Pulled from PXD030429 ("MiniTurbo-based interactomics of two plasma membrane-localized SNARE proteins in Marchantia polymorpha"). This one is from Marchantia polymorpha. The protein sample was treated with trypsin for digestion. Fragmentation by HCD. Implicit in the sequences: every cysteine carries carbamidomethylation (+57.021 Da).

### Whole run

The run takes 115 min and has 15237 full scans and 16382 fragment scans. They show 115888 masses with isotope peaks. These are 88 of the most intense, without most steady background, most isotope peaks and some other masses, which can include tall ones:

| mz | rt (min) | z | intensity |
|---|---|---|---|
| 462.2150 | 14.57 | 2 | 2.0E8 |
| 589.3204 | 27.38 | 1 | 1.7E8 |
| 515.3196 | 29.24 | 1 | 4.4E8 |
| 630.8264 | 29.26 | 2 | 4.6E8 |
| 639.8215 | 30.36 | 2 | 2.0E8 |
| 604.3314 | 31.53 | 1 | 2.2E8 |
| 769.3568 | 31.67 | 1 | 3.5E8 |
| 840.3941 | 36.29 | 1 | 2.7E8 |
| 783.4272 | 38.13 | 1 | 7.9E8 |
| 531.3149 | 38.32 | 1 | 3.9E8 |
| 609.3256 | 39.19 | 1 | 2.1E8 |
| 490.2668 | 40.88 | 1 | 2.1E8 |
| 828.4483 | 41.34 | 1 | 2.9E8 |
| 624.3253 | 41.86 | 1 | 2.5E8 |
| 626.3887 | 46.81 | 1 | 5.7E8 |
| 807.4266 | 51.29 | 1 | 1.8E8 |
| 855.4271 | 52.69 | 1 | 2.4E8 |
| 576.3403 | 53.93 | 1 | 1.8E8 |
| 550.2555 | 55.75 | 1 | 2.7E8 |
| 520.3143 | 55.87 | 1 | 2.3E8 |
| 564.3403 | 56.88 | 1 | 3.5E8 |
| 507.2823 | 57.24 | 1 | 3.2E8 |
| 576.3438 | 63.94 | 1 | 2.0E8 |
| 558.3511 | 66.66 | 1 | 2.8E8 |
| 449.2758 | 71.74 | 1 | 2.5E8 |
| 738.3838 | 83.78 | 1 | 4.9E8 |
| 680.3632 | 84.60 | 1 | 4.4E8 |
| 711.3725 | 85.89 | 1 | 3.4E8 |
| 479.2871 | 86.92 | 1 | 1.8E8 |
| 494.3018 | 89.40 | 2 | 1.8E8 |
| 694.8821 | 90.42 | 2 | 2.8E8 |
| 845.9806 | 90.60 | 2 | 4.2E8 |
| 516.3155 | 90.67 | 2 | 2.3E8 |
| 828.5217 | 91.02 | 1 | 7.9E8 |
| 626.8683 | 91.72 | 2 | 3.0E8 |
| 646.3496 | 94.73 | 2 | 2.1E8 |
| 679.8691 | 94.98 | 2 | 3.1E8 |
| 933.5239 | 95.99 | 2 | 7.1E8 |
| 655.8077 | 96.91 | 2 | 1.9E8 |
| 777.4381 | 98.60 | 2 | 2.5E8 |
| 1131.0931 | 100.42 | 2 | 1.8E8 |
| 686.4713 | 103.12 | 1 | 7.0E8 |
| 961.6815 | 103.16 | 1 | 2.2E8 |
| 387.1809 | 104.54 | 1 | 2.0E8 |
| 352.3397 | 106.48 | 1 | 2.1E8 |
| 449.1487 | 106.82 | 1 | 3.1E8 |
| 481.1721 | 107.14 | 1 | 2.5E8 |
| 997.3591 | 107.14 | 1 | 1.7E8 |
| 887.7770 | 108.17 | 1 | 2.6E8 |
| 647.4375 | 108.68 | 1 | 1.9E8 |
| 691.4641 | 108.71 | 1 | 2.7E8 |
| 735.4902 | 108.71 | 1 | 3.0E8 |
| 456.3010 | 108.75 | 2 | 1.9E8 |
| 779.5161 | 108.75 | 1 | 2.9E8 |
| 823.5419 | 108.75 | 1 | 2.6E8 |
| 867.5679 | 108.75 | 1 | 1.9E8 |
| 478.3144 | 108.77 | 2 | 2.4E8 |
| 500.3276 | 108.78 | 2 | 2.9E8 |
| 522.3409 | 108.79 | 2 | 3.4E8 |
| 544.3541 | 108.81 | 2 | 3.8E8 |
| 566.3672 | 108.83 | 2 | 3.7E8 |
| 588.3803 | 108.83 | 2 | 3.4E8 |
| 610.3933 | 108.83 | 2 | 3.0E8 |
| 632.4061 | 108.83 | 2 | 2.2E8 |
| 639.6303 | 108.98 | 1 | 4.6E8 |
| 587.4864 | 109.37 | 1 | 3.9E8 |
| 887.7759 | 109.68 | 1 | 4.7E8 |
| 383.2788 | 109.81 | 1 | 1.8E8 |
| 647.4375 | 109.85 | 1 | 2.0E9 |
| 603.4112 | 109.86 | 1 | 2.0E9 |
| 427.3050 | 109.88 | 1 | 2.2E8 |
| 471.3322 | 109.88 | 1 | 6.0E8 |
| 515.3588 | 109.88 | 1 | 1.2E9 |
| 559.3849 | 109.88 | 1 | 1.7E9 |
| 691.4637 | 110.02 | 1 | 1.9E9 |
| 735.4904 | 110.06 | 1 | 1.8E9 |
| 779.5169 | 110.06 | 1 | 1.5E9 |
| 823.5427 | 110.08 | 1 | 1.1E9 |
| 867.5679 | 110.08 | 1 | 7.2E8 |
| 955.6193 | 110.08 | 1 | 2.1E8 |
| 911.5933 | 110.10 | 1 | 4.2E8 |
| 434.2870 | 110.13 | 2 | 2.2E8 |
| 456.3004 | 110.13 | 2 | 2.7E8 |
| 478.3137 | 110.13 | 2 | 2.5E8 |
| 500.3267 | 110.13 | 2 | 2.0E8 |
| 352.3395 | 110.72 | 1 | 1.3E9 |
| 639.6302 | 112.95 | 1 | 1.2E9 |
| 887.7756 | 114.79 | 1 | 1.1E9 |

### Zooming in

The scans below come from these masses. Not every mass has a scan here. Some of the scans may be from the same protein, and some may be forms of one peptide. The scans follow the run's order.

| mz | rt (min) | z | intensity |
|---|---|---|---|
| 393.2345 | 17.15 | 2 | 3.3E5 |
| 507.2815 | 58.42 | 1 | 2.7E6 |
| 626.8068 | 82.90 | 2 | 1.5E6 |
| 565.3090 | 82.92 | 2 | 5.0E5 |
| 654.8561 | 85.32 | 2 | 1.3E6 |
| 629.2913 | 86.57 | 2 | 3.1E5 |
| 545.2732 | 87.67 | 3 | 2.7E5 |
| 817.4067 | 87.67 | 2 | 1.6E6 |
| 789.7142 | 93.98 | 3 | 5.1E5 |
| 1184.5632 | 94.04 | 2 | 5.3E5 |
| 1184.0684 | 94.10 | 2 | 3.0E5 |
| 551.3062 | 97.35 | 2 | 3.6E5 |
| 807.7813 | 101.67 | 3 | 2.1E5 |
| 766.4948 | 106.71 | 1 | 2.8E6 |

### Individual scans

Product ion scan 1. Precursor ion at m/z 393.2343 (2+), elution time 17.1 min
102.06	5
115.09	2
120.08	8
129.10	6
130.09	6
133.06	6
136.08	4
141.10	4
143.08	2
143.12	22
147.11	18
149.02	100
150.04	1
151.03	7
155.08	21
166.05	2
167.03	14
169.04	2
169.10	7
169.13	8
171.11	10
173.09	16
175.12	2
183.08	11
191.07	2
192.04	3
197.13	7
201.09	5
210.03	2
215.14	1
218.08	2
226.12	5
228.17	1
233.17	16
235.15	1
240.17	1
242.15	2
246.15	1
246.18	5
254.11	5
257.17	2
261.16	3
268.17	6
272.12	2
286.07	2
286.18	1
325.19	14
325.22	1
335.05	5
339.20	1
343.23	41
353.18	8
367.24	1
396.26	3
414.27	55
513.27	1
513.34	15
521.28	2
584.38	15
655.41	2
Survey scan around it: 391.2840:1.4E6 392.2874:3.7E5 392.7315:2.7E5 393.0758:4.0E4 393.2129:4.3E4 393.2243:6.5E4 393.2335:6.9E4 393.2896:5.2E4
Fragment matches: none
Best hit: not identified

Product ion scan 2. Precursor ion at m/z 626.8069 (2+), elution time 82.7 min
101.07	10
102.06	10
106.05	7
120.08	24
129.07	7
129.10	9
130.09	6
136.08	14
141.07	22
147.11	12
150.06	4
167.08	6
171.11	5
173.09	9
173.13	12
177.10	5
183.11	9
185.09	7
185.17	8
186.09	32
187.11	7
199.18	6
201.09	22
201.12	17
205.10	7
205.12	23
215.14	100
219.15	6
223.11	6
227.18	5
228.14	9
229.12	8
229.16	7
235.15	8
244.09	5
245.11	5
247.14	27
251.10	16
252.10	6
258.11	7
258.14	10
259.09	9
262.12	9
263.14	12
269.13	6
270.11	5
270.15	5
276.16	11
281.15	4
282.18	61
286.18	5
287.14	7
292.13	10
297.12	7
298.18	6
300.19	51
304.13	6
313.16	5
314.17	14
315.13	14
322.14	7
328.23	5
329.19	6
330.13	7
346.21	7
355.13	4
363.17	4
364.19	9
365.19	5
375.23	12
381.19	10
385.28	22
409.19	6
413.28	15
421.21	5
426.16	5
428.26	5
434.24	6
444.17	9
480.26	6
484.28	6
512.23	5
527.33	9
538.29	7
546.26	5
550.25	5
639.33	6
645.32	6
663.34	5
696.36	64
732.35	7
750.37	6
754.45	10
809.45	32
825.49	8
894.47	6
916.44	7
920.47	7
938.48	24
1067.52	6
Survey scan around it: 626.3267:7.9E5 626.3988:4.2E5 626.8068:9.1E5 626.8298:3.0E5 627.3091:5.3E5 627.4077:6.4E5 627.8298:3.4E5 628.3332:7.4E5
Fragment matches: 102.06 = imm E, 129.10 = y1-H2O, 130.09 = y1-NH3, 136.08 = imm Y, 147.11 = y1, 186.09 = b3, 258.11 = int(GAE), 258.14 = y2-H2O, 276.16 = y2, 287.14 = a4, 297.12 = b4-H2O, 304.13 = int(GTY-H2O), 315.13 = b4, 322.14 = int(GTY), 330.13 = int(AEE), 375.23 = y3, 421.21 = int(GTYV), 426.16 = b5-H2O, 444.17 = b5, 538.29 = y4, 639.33 = y5, 696.36 = y6, 809.45 = y7, 920.47 = y8-H2O, 938.48 = y8, 1067.52 = y9
Best hit: GGAEEIGTYVEK (prob. 99%)
Source protein: NADH dehydrogenase [ubiquinone] iron-sulfur protein 1, mitochondrial (AXG93_2423s1290, A0A176VNQ2)

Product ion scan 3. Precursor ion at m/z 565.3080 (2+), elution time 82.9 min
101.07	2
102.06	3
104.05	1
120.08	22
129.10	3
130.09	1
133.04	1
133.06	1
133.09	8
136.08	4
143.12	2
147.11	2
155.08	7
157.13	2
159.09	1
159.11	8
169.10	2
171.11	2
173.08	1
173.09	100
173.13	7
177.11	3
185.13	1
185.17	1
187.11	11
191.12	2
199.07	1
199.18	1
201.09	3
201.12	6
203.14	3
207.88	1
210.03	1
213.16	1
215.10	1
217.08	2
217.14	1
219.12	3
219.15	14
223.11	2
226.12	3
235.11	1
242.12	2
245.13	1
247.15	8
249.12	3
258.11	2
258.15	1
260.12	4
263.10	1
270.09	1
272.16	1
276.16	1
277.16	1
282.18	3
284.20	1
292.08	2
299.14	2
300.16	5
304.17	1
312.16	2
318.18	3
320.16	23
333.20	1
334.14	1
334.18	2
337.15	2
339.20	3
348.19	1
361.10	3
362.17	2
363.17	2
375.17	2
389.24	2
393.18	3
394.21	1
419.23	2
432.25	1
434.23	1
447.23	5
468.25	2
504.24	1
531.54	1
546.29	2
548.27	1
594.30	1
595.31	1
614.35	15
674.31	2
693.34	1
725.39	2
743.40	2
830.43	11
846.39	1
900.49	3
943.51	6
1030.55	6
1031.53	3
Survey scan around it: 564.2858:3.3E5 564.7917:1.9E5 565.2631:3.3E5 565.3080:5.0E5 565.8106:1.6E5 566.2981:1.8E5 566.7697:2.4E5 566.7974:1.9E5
Fragment matches: 101.07 = imm Q, 102.06 = imm E, 129.10 = y1-H2O, 130.09 = y1-NH3, 147.11 = y1, 159.11 = a2, 169.10 = b2-H2O, 187.11 = b2, 258.15 = y2-H2O, 276.16 = y2, 282.18 = b3-H2O, 389.24 = y3, 595.31 = b6-H2O, 614.35 = y5, 725.39 = y6-H2O, 743.40 = y6, 830.43 = y7, 943.51 = y8, 1030.55 = y9
Best hit: VSLSEPQLEK (prob. 99%)
Source protein: Phosphoinositide phospholipase C (AXG93_1293s1010, A0A176WG03)

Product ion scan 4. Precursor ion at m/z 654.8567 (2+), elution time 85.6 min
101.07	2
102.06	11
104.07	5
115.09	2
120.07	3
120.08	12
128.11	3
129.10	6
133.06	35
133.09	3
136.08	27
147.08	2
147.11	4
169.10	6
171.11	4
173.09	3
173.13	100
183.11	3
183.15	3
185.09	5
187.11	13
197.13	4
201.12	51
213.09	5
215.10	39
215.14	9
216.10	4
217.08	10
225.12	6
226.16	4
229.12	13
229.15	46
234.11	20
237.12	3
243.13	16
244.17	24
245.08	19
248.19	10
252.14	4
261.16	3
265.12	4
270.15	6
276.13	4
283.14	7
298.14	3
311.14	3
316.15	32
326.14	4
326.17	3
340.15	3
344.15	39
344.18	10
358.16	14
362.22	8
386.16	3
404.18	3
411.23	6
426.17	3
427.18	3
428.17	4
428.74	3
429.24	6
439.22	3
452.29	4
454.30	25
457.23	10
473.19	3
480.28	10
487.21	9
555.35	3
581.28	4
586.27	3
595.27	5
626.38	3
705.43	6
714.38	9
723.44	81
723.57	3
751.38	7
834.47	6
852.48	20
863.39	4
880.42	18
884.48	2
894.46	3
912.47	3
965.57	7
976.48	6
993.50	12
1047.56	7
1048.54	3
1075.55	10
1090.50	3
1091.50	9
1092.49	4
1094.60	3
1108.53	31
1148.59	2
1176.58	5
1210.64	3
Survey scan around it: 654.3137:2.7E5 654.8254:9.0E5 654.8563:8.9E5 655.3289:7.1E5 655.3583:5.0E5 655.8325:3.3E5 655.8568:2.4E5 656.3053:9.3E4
Fragment matches: 102.06 = imm E, 129.10 = y1-H2O, 147.11 = y1, 187.11 = a2, 215.10 = b2, 226.16 = y2-H2O, 244.17 = y2, 252.14 = int(PAT-H2O), 270.15 = int(PAT), 298.14 = int(EPA), 316.15 = a3, 326.14 = b3-H2O, 340.15 = int(DEL-H2O), 344.15 = b3, 358.16 = int(DEL), 362.22 = y7²⁺, 411.23 = int(LEPA), 429.24 = a4, 439.22 = b4-H2O, 454.30 = y4, 457.23 = b4, 480.28 = int(PATPL), 487.21 = int(DELE), 555.35 = y5, 586.27 = b5, 626.38 = y6, 705.43 = y7-H2O, 723.44 = y7, 834.47 = y8-H2O, 852.48 = y8, 965.57 = y9, 1094.60 = y10
Best hit: VDELEPATPLPK (prob. 99%)
Source protein: NADH dehydrogenase [ubiquinone] iron-sulfur protein 1, mitochondrial (AXG93_2423s1290, A0A176VNQ2)

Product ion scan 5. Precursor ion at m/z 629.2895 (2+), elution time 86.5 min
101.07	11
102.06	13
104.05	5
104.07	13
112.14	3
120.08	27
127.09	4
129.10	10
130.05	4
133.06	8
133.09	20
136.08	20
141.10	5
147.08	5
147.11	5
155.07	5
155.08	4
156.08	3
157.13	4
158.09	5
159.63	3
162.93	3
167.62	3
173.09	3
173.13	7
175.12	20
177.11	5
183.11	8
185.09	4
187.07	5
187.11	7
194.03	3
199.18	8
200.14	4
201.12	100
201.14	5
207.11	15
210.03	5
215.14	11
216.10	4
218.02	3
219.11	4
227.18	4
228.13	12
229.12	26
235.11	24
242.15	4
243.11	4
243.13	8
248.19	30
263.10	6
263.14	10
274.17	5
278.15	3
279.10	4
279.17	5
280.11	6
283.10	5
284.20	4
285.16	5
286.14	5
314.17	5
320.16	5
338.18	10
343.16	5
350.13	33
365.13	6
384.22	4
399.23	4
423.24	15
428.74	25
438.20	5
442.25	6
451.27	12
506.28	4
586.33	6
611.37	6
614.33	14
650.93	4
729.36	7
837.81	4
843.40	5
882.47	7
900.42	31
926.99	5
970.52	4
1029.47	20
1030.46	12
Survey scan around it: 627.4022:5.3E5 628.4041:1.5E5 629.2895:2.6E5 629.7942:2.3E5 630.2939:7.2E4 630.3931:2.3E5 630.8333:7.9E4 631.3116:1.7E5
Fragment matches: 102.06 = imm E, 136.08 = imm Y, 158.09 = y1-NH3, 175.12 = y1, 201.12 = a2, 229.12 = b2, 338.18 = y2, 451.27 = y3, 614.33 = y4, 729.36 = y5, 843.40 = y6, 900.42 = y7, 1029.47 = y8
Best hit: DLEGNDYLYR (prob. 99%)
Source protein: Ribulose bisphosphate carboxylase/oxygenase activase AAA helical domain-containing protein (AXG93_2752s1910, A0A176VVL5)

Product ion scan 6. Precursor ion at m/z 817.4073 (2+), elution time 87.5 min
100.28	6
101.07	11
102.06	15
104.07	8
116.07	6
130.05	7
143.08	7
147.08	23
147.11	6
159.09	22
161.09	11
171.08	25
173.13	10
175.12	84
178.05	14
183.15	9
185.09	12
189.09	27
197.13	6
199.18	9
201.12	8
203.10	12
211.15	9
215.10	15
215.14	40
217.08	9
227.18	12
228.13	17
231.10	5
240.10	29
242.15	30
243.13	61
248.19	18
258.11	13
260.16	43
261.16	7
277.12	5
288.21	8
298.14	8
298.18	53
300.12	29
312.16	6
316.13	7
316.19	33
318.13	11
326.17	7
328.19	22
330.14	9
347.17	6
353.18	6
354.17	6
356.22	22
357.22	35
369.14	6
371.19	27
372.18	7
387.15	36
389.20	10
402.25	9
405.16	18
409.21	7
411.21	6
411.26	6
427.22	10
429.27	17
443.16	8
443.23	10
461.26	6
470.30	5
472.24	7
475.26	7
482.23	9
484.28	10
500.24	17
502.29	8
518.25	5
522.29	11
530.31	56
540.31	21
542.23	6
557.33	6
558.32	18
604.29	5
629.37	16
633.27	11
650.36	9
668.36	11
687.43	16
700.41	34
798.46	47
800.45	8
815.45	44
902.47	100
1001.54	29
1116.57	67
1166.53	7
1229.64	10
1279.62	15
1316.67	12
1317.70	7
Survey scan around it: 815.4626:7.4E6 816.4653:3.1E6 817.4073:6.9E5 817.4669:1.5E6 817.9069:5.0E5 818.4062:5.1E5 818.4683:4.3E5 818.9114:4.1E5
Fragment matches: 102.06 = imm E, 161.09 = a2, 171.08 = b2-H2O, 175.12 = y1, 189.09 = b2, 228.13 = int(AVG), 288.21 = y2, 300.12 = b3-H2O, 318.13 = b3, 328.19 = int(IDV), 387.15 = b4-H2O, 402.25 = y3, 405.16 = b4, 443.23 = y9-NH3²⁺, 500.24 = b5-H2O, 518.25 = b5, 530.31 = y5, 629.37 = y6, 633.27 = b6, 700.41 = y7, 815.45 = y8, 902.47 = y9, 1001.54 = y10, 1116.57 = y11, 1229.64 = y12, 1316.67 = y13
Best hit: STESIDVSDAVGANIR (prob. 99%)
Source protein: NADH dehydrogenase [ubiquinone] iron-sulfur protein 1, mitochondrial (AXG93_2423s1290, A0A176VNQ2)

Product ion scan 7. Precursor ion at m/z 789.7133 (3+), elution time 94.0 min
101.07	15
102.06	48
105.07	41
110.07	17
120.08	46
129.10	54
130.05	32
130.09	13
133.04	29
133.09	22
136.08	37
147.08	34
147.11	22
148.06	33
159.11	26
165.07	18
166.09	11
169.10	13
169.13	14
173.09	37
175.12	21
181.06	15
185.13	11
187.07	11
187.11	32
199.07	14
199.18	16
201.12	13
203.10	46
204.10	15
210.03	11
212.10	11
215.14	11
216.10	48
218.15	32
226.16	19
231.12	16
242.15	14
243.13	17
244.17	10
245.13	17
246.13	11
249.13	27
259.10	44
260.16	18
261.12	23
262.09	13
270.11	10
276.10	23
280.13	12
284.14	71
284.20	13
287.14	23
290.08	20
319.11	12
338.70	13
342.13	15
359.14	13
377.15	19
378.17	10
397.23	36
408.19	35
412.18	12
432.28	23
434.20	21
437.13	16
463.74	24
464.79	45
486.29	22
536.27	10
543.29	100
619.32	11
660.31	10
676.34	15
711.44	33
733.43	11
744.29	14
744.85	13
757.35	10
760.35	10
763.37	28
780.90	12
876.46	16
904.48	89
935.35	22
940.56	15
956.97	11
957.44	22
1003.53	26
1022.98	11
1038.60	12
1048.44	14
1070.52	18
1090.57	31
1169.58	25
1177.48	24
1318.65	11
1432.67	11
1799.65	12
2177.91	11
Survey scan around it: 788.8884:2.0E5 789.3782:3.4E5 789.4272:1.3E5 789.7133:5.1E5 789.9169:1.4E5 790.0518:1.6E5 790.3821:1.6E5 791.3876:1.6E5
Fragment matches: 102.06 = imm E, 120.08 = imm F, 129.10 = y1-H2O, 130.09 = y1-NH3, 133.04 = imm C(cam), 147.11 = y1, 201.12 = y2-NH3, 218.15 = y2, 231.12 = b2-H2O, 249.13 = b2, 432.28 = y4, 434.20 = b4, 660.31 = b6, 904.48 = y9, 935.35 = b8, 1003.53 = y10, 1048.44 = b9, 1090.57 = y11, 1177.48 = b10
Best hit: FTANPEDCIEVSVDGSNVTIAK picked at isotope +1 (prob. 99%)
Source protein: NADH dehydrogenase [ubiquinone] iron-sulfur protein 1, mitochondrial (AXG93_2423s1290, A0A176VNQ2)

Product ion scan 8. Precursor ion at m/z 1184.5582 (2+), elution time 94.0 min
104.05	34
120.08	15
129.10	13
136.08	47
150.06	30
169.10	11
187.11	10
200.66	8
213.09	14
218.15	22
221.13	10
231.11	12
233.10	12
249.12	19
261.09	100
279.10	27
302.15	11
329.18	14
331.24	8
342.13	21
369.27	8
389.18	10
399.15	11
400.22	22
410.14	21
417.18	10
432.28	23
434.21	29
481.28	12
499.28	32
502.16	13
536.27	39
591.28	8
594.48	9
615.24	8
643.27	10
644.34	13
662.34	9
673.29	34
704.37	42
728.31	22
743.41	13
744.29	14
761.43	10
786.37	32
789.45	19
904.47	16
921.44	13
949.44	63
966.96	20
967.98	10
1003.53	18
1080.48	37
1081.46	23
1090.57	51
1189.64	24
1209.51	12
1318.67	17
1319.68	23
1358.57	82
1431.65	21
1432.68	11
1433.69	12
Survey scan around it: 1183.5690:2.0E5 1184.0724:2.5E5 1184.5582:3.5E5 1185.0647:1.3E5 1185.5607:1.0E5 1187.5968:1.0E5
Fragment matches: 120.08 = imm F, 129.10 = y1-H2O, 218.15 = y2, 221.13 = a2, 231.11 = b2-H2O, 249.12 = b2, 302.15 = b3-H2O, 331.24 = y3, 417.18 = b4-H2O, 432.28 = y4, 502.16 = int(PEDC), 643.27 = b6-H2O, 744.29 = int(PEDCIE), 789.45 = y8, 904.47 = y9, 966.96 = y18²⁺, 1003.53 = y10, 1090.57 = y11, 1189.64 = y12, 1318.67 = y13, 1319.68 = y13 M+1
Best hit: FTAN(+0.98)PEDCIEVSVDGSNVTIAK picked at isotope +1 (prob. 75%); FTANPEDCIEVSVDGSNVTIAK picked at isotope +2 (prob. 15%)
Source protein: NADH dehydrogenase [ubiquinone] iron-sulfur protein 1, mitochondrial (AXG93_2423s1290, A0A176VNQ2)

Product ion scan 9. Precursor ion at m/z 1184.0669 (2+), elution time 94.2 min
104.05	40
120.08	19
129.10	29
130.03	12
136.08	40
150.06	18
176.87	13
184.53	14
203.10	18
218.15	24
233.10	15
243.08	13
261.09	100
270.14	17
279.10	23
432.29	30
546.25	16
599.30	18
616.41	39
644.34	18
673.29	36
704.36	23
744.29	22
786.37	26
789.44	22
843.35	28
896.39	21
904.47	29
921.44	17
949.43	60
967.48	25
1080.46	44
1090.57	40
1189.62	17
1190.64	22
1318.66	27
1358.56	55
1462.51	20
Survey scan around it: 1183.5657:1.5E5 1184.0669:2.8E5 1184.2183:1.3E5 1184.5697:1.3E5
Fragment matches: 120.08 = imm F, 129.10 = y1-H2O, 218.15 = y2, 432.29 = y4, 789.44 = y8, 904.47 = y9, 1090.57 = y11, 1318.66 = y13
Best hit: FTANPEDCIEVSVDGSNVTIAK picked at isotope +1 (prob. 90%)
Source protein: NADH dehydrogenase [ubiquinone] iron-sulfur protein 1, mitochondrial (AXG93_2423s1290, A0A176VNQ2)

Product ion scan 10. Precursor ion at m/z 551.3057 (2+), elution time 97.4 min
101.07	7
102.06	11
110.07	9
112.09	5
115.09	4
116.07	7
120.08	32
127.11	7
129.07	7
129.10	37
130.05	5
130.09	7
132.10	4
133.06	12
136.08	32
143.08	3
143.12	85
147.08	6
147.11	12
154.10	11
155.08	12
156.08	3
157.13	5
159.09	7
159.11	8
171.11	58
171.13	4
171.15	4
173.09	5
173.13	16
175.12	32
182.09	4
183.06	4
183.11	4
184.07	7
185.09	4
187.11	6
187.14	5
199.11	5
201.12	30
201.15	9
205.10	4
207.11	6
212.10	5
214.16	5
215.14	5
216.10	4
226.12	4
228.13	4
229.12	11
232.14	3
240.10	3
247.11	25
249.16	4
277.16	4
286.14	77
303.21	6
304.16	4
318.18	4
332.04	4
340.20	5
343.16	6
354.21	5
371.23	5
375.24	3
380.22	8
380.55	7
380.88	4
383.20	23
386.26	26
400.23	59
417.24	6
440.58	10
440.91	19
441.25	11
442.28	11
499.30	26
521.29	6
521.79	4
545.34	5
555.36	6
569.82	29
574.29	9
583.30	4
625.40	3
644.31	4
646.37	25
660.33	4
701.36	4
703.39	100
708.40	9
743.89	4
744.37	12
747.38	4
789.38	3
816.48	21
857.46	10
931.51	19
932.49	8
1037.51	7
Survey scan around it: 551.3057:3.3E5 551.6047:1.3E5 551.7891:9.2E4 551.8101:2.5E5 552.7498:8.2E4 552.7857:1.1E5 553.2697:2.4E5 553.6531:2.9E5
Fragment matches: 101.07 = int(GA-CO), 112.09 = imm R-NH3, 120.08 = imm F, 129.07 = int(GA), 143.12 = a2, 155.08 = int(PG), 171.11 = b2, 175.12 = y1, 201.12 = int(LD-CO), 205.10 = int(GF), 226.12 = int(PGA), 229.12 = int(LD), 286.14 = b3, 318.18 = int(LGF), 383.20 = y4-NH3, 400.23 = y4, 499.30 = y5, 646.37 = y6, 703.39 = y7, 816.48 = y8, 931.51 = y9
Best hit: GLDLGFVPGAR (prob. 99%)
Source protein: NADH dehydrogenase [ubiquinone] iron-sulfur protein 1, mitochondrial (AXG93_2423s1290, A0A176VNQ2)

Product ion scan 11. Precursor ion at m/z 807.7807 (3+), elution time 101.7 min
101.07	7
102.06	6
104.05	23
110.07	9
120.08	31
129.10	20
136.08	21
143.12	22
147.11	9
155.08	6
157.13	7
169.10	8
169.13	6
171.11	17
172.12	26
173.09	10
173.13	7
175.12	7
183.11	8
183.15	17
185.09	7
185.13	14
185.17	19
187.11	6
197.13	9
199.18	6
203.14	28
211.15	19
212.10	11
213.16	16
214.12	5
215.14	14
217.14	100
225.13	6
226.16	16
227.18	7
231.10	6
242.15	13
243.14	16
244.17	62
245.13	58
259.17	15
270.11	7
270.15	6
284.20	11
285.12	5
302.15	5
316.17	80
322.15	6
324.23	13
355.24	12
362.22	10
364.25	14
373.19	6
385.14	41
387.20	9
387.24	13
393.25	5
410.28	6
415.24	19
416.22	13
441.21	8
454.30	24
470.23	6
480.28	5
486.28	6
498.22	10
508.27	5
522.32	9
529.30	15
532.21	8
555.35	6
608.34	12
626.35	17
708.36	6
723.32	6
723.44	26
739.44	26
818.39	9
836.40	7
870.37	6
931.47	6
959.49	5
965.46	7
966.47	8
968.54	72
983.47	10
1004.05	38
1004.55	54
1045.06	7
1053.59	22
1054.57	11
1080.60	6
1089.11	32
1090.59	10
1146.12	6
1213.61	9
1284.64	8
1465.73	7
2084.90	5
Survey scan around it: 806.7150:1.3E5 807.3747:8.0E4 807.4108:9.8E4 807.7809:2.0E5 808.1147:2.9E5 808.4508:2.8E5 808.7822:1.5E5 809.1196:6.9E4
Relative to scan 4, the neutral mass is about 1112.62 Da heavier. The peaks in common include that scan's y1, y2, y4, y5, y7 and y7²⁺.
Fragment matches: 102.06 = imm E, 104.05 = imm M, 120.08 = imm F, 129.10 = y1-H2O, 143.12 = int(AV-CO), 147.11 = y1, 155.08 = int(AT-H2O), 157.13 = int(LA-CO), 169.10 = int(AP), 171.11 = int(AV), 173.09 = int(AT), 183.15 = int(PL-CO), 185.13 = int(LA), 211.15 = int(PL), 212.10 = int(PN), 215.14 = int(EL-CO), 217.14 = a2, 225.13 = int(EL-H2O), 226.16 = y2-H2O, 242.15 = int(AVA), 243.14 = int(EL), 244.17 = y2, 245.13 = b2, 270.15 = int(PAT), 284.20 = int(LAV), 316.17 = b3, 355.24 = int(LAVA), 362.22 = y7²⁺, 387.24 = a4, 415.24 = b4, 454.30 = y4, 486.28 = b5, 555.35 = y5, 723.44 = y7, 968.54 = y17²⁺, 1004.05 = y18²⁺, 1004.55 = y18²⁺ M+1, 1045.06 = y19-NH3²⁺, 1053.59 = y19²⁺, 1080.60 = y20-NH3²⁺, 1089.11 = y20²⁺
Best hit: MLAVAPNLFRVDELEPATPLPK (prob. 90%)
Source protein: NADH dehydrogenase [ubiquinone] iron-sulfur protein 1, mitochondrial (AXG93_2423s1290, A0A176VNQ2)

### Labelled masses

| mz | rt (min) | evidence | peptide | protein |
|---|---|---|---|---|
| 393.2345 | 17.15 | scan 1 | unknown | - |
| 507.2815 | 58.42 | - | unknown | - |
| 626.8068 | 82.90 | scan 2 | GGAEEIGTYVEK | NADH dehydrogenase [ubiquinone] iron-sulfur protein 1, mitochondrial (A0A176VNQ2) |
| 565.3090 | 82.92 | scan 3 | VSLSEPQLEK | Phosphoinositide phospholipase C (A0A176WG03) |
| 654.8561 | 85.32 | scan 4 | VDELEPATPLPK | NADH dehydrogenase [ubiquinone] iron-sulfur protein 1, mitochondrial (A0A176VNQ2) |
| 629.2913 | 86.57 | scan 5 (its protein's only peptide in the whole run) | DLEGNDYLYR | Ribulose bisphosphate carboxylase/oxygenase activase AAA helical domain-containing protein (A0A176VVL5) (rests on one peptide) |
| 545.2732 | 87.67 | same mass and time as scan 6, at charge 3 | STESIDVSDAVGANIR | NADH dehydrogenase [ubiquinone] iron-sulfur protein 1, mitochondrial (A0A176VNQ2) |
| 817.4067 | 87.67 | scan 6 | STESIDVSDAVGANIR | NADH dehydrogenase [ubiquinone] iron-sulfur protein 1, mitochondrial (A0A176VNQ2) |
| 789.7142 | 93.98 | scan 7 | FTANPEDCIEVSVDGSNVTIAK picked at isotope +1 | NADH dehydrogenase [ubiquinone] iron-sulfur protein 1, mitochondrial (A0A176VNQ2) |
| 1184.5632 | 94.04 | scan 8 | FTAN(+0.98)PEDCIEVSVDGSNVTIAK picked at isotope +1 (uncertain) | NADH dehydrogenase [ubiquinone] iron-sulfur protein 1, mitochondrial (A0A176VNQ2) |
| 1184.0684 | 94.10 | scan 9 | FTANPEDCIEVSVDGSNVTIAK picked at isotope +1 | NADH dehydrogenase [ubiquinone] iron-sulfur protein 1, mitochondrial (A0A176VNQ2) |
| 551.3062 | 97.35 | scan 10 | GLDLGFVPGAR | NADH dehydrogenase [ubiquinone] iron-sulfur protein 1, mitochondrial (A0A176VNQ2) |
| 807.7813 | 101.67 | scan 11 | MLAVAPNLFRVDELEPATPLPK | NADH dehydrogenase [ubiquinone] iron-sulfur protein 1, mitochondrial (A0A176VNQ2) |
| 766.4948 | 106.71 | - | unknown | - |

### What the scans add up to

- Scans 2, 4, 6, 7, 8, 9, 10 and 11: 6 peptides of NADH dehydrogenase [ubiquinone] iron-sulfur protein 1, mitochondrial (AXG93_2423s1290, A0A176VNQ2). These scans cover residues 110-131, 287-298, 333-348, 606-616 and 727-748 of its 793 residues.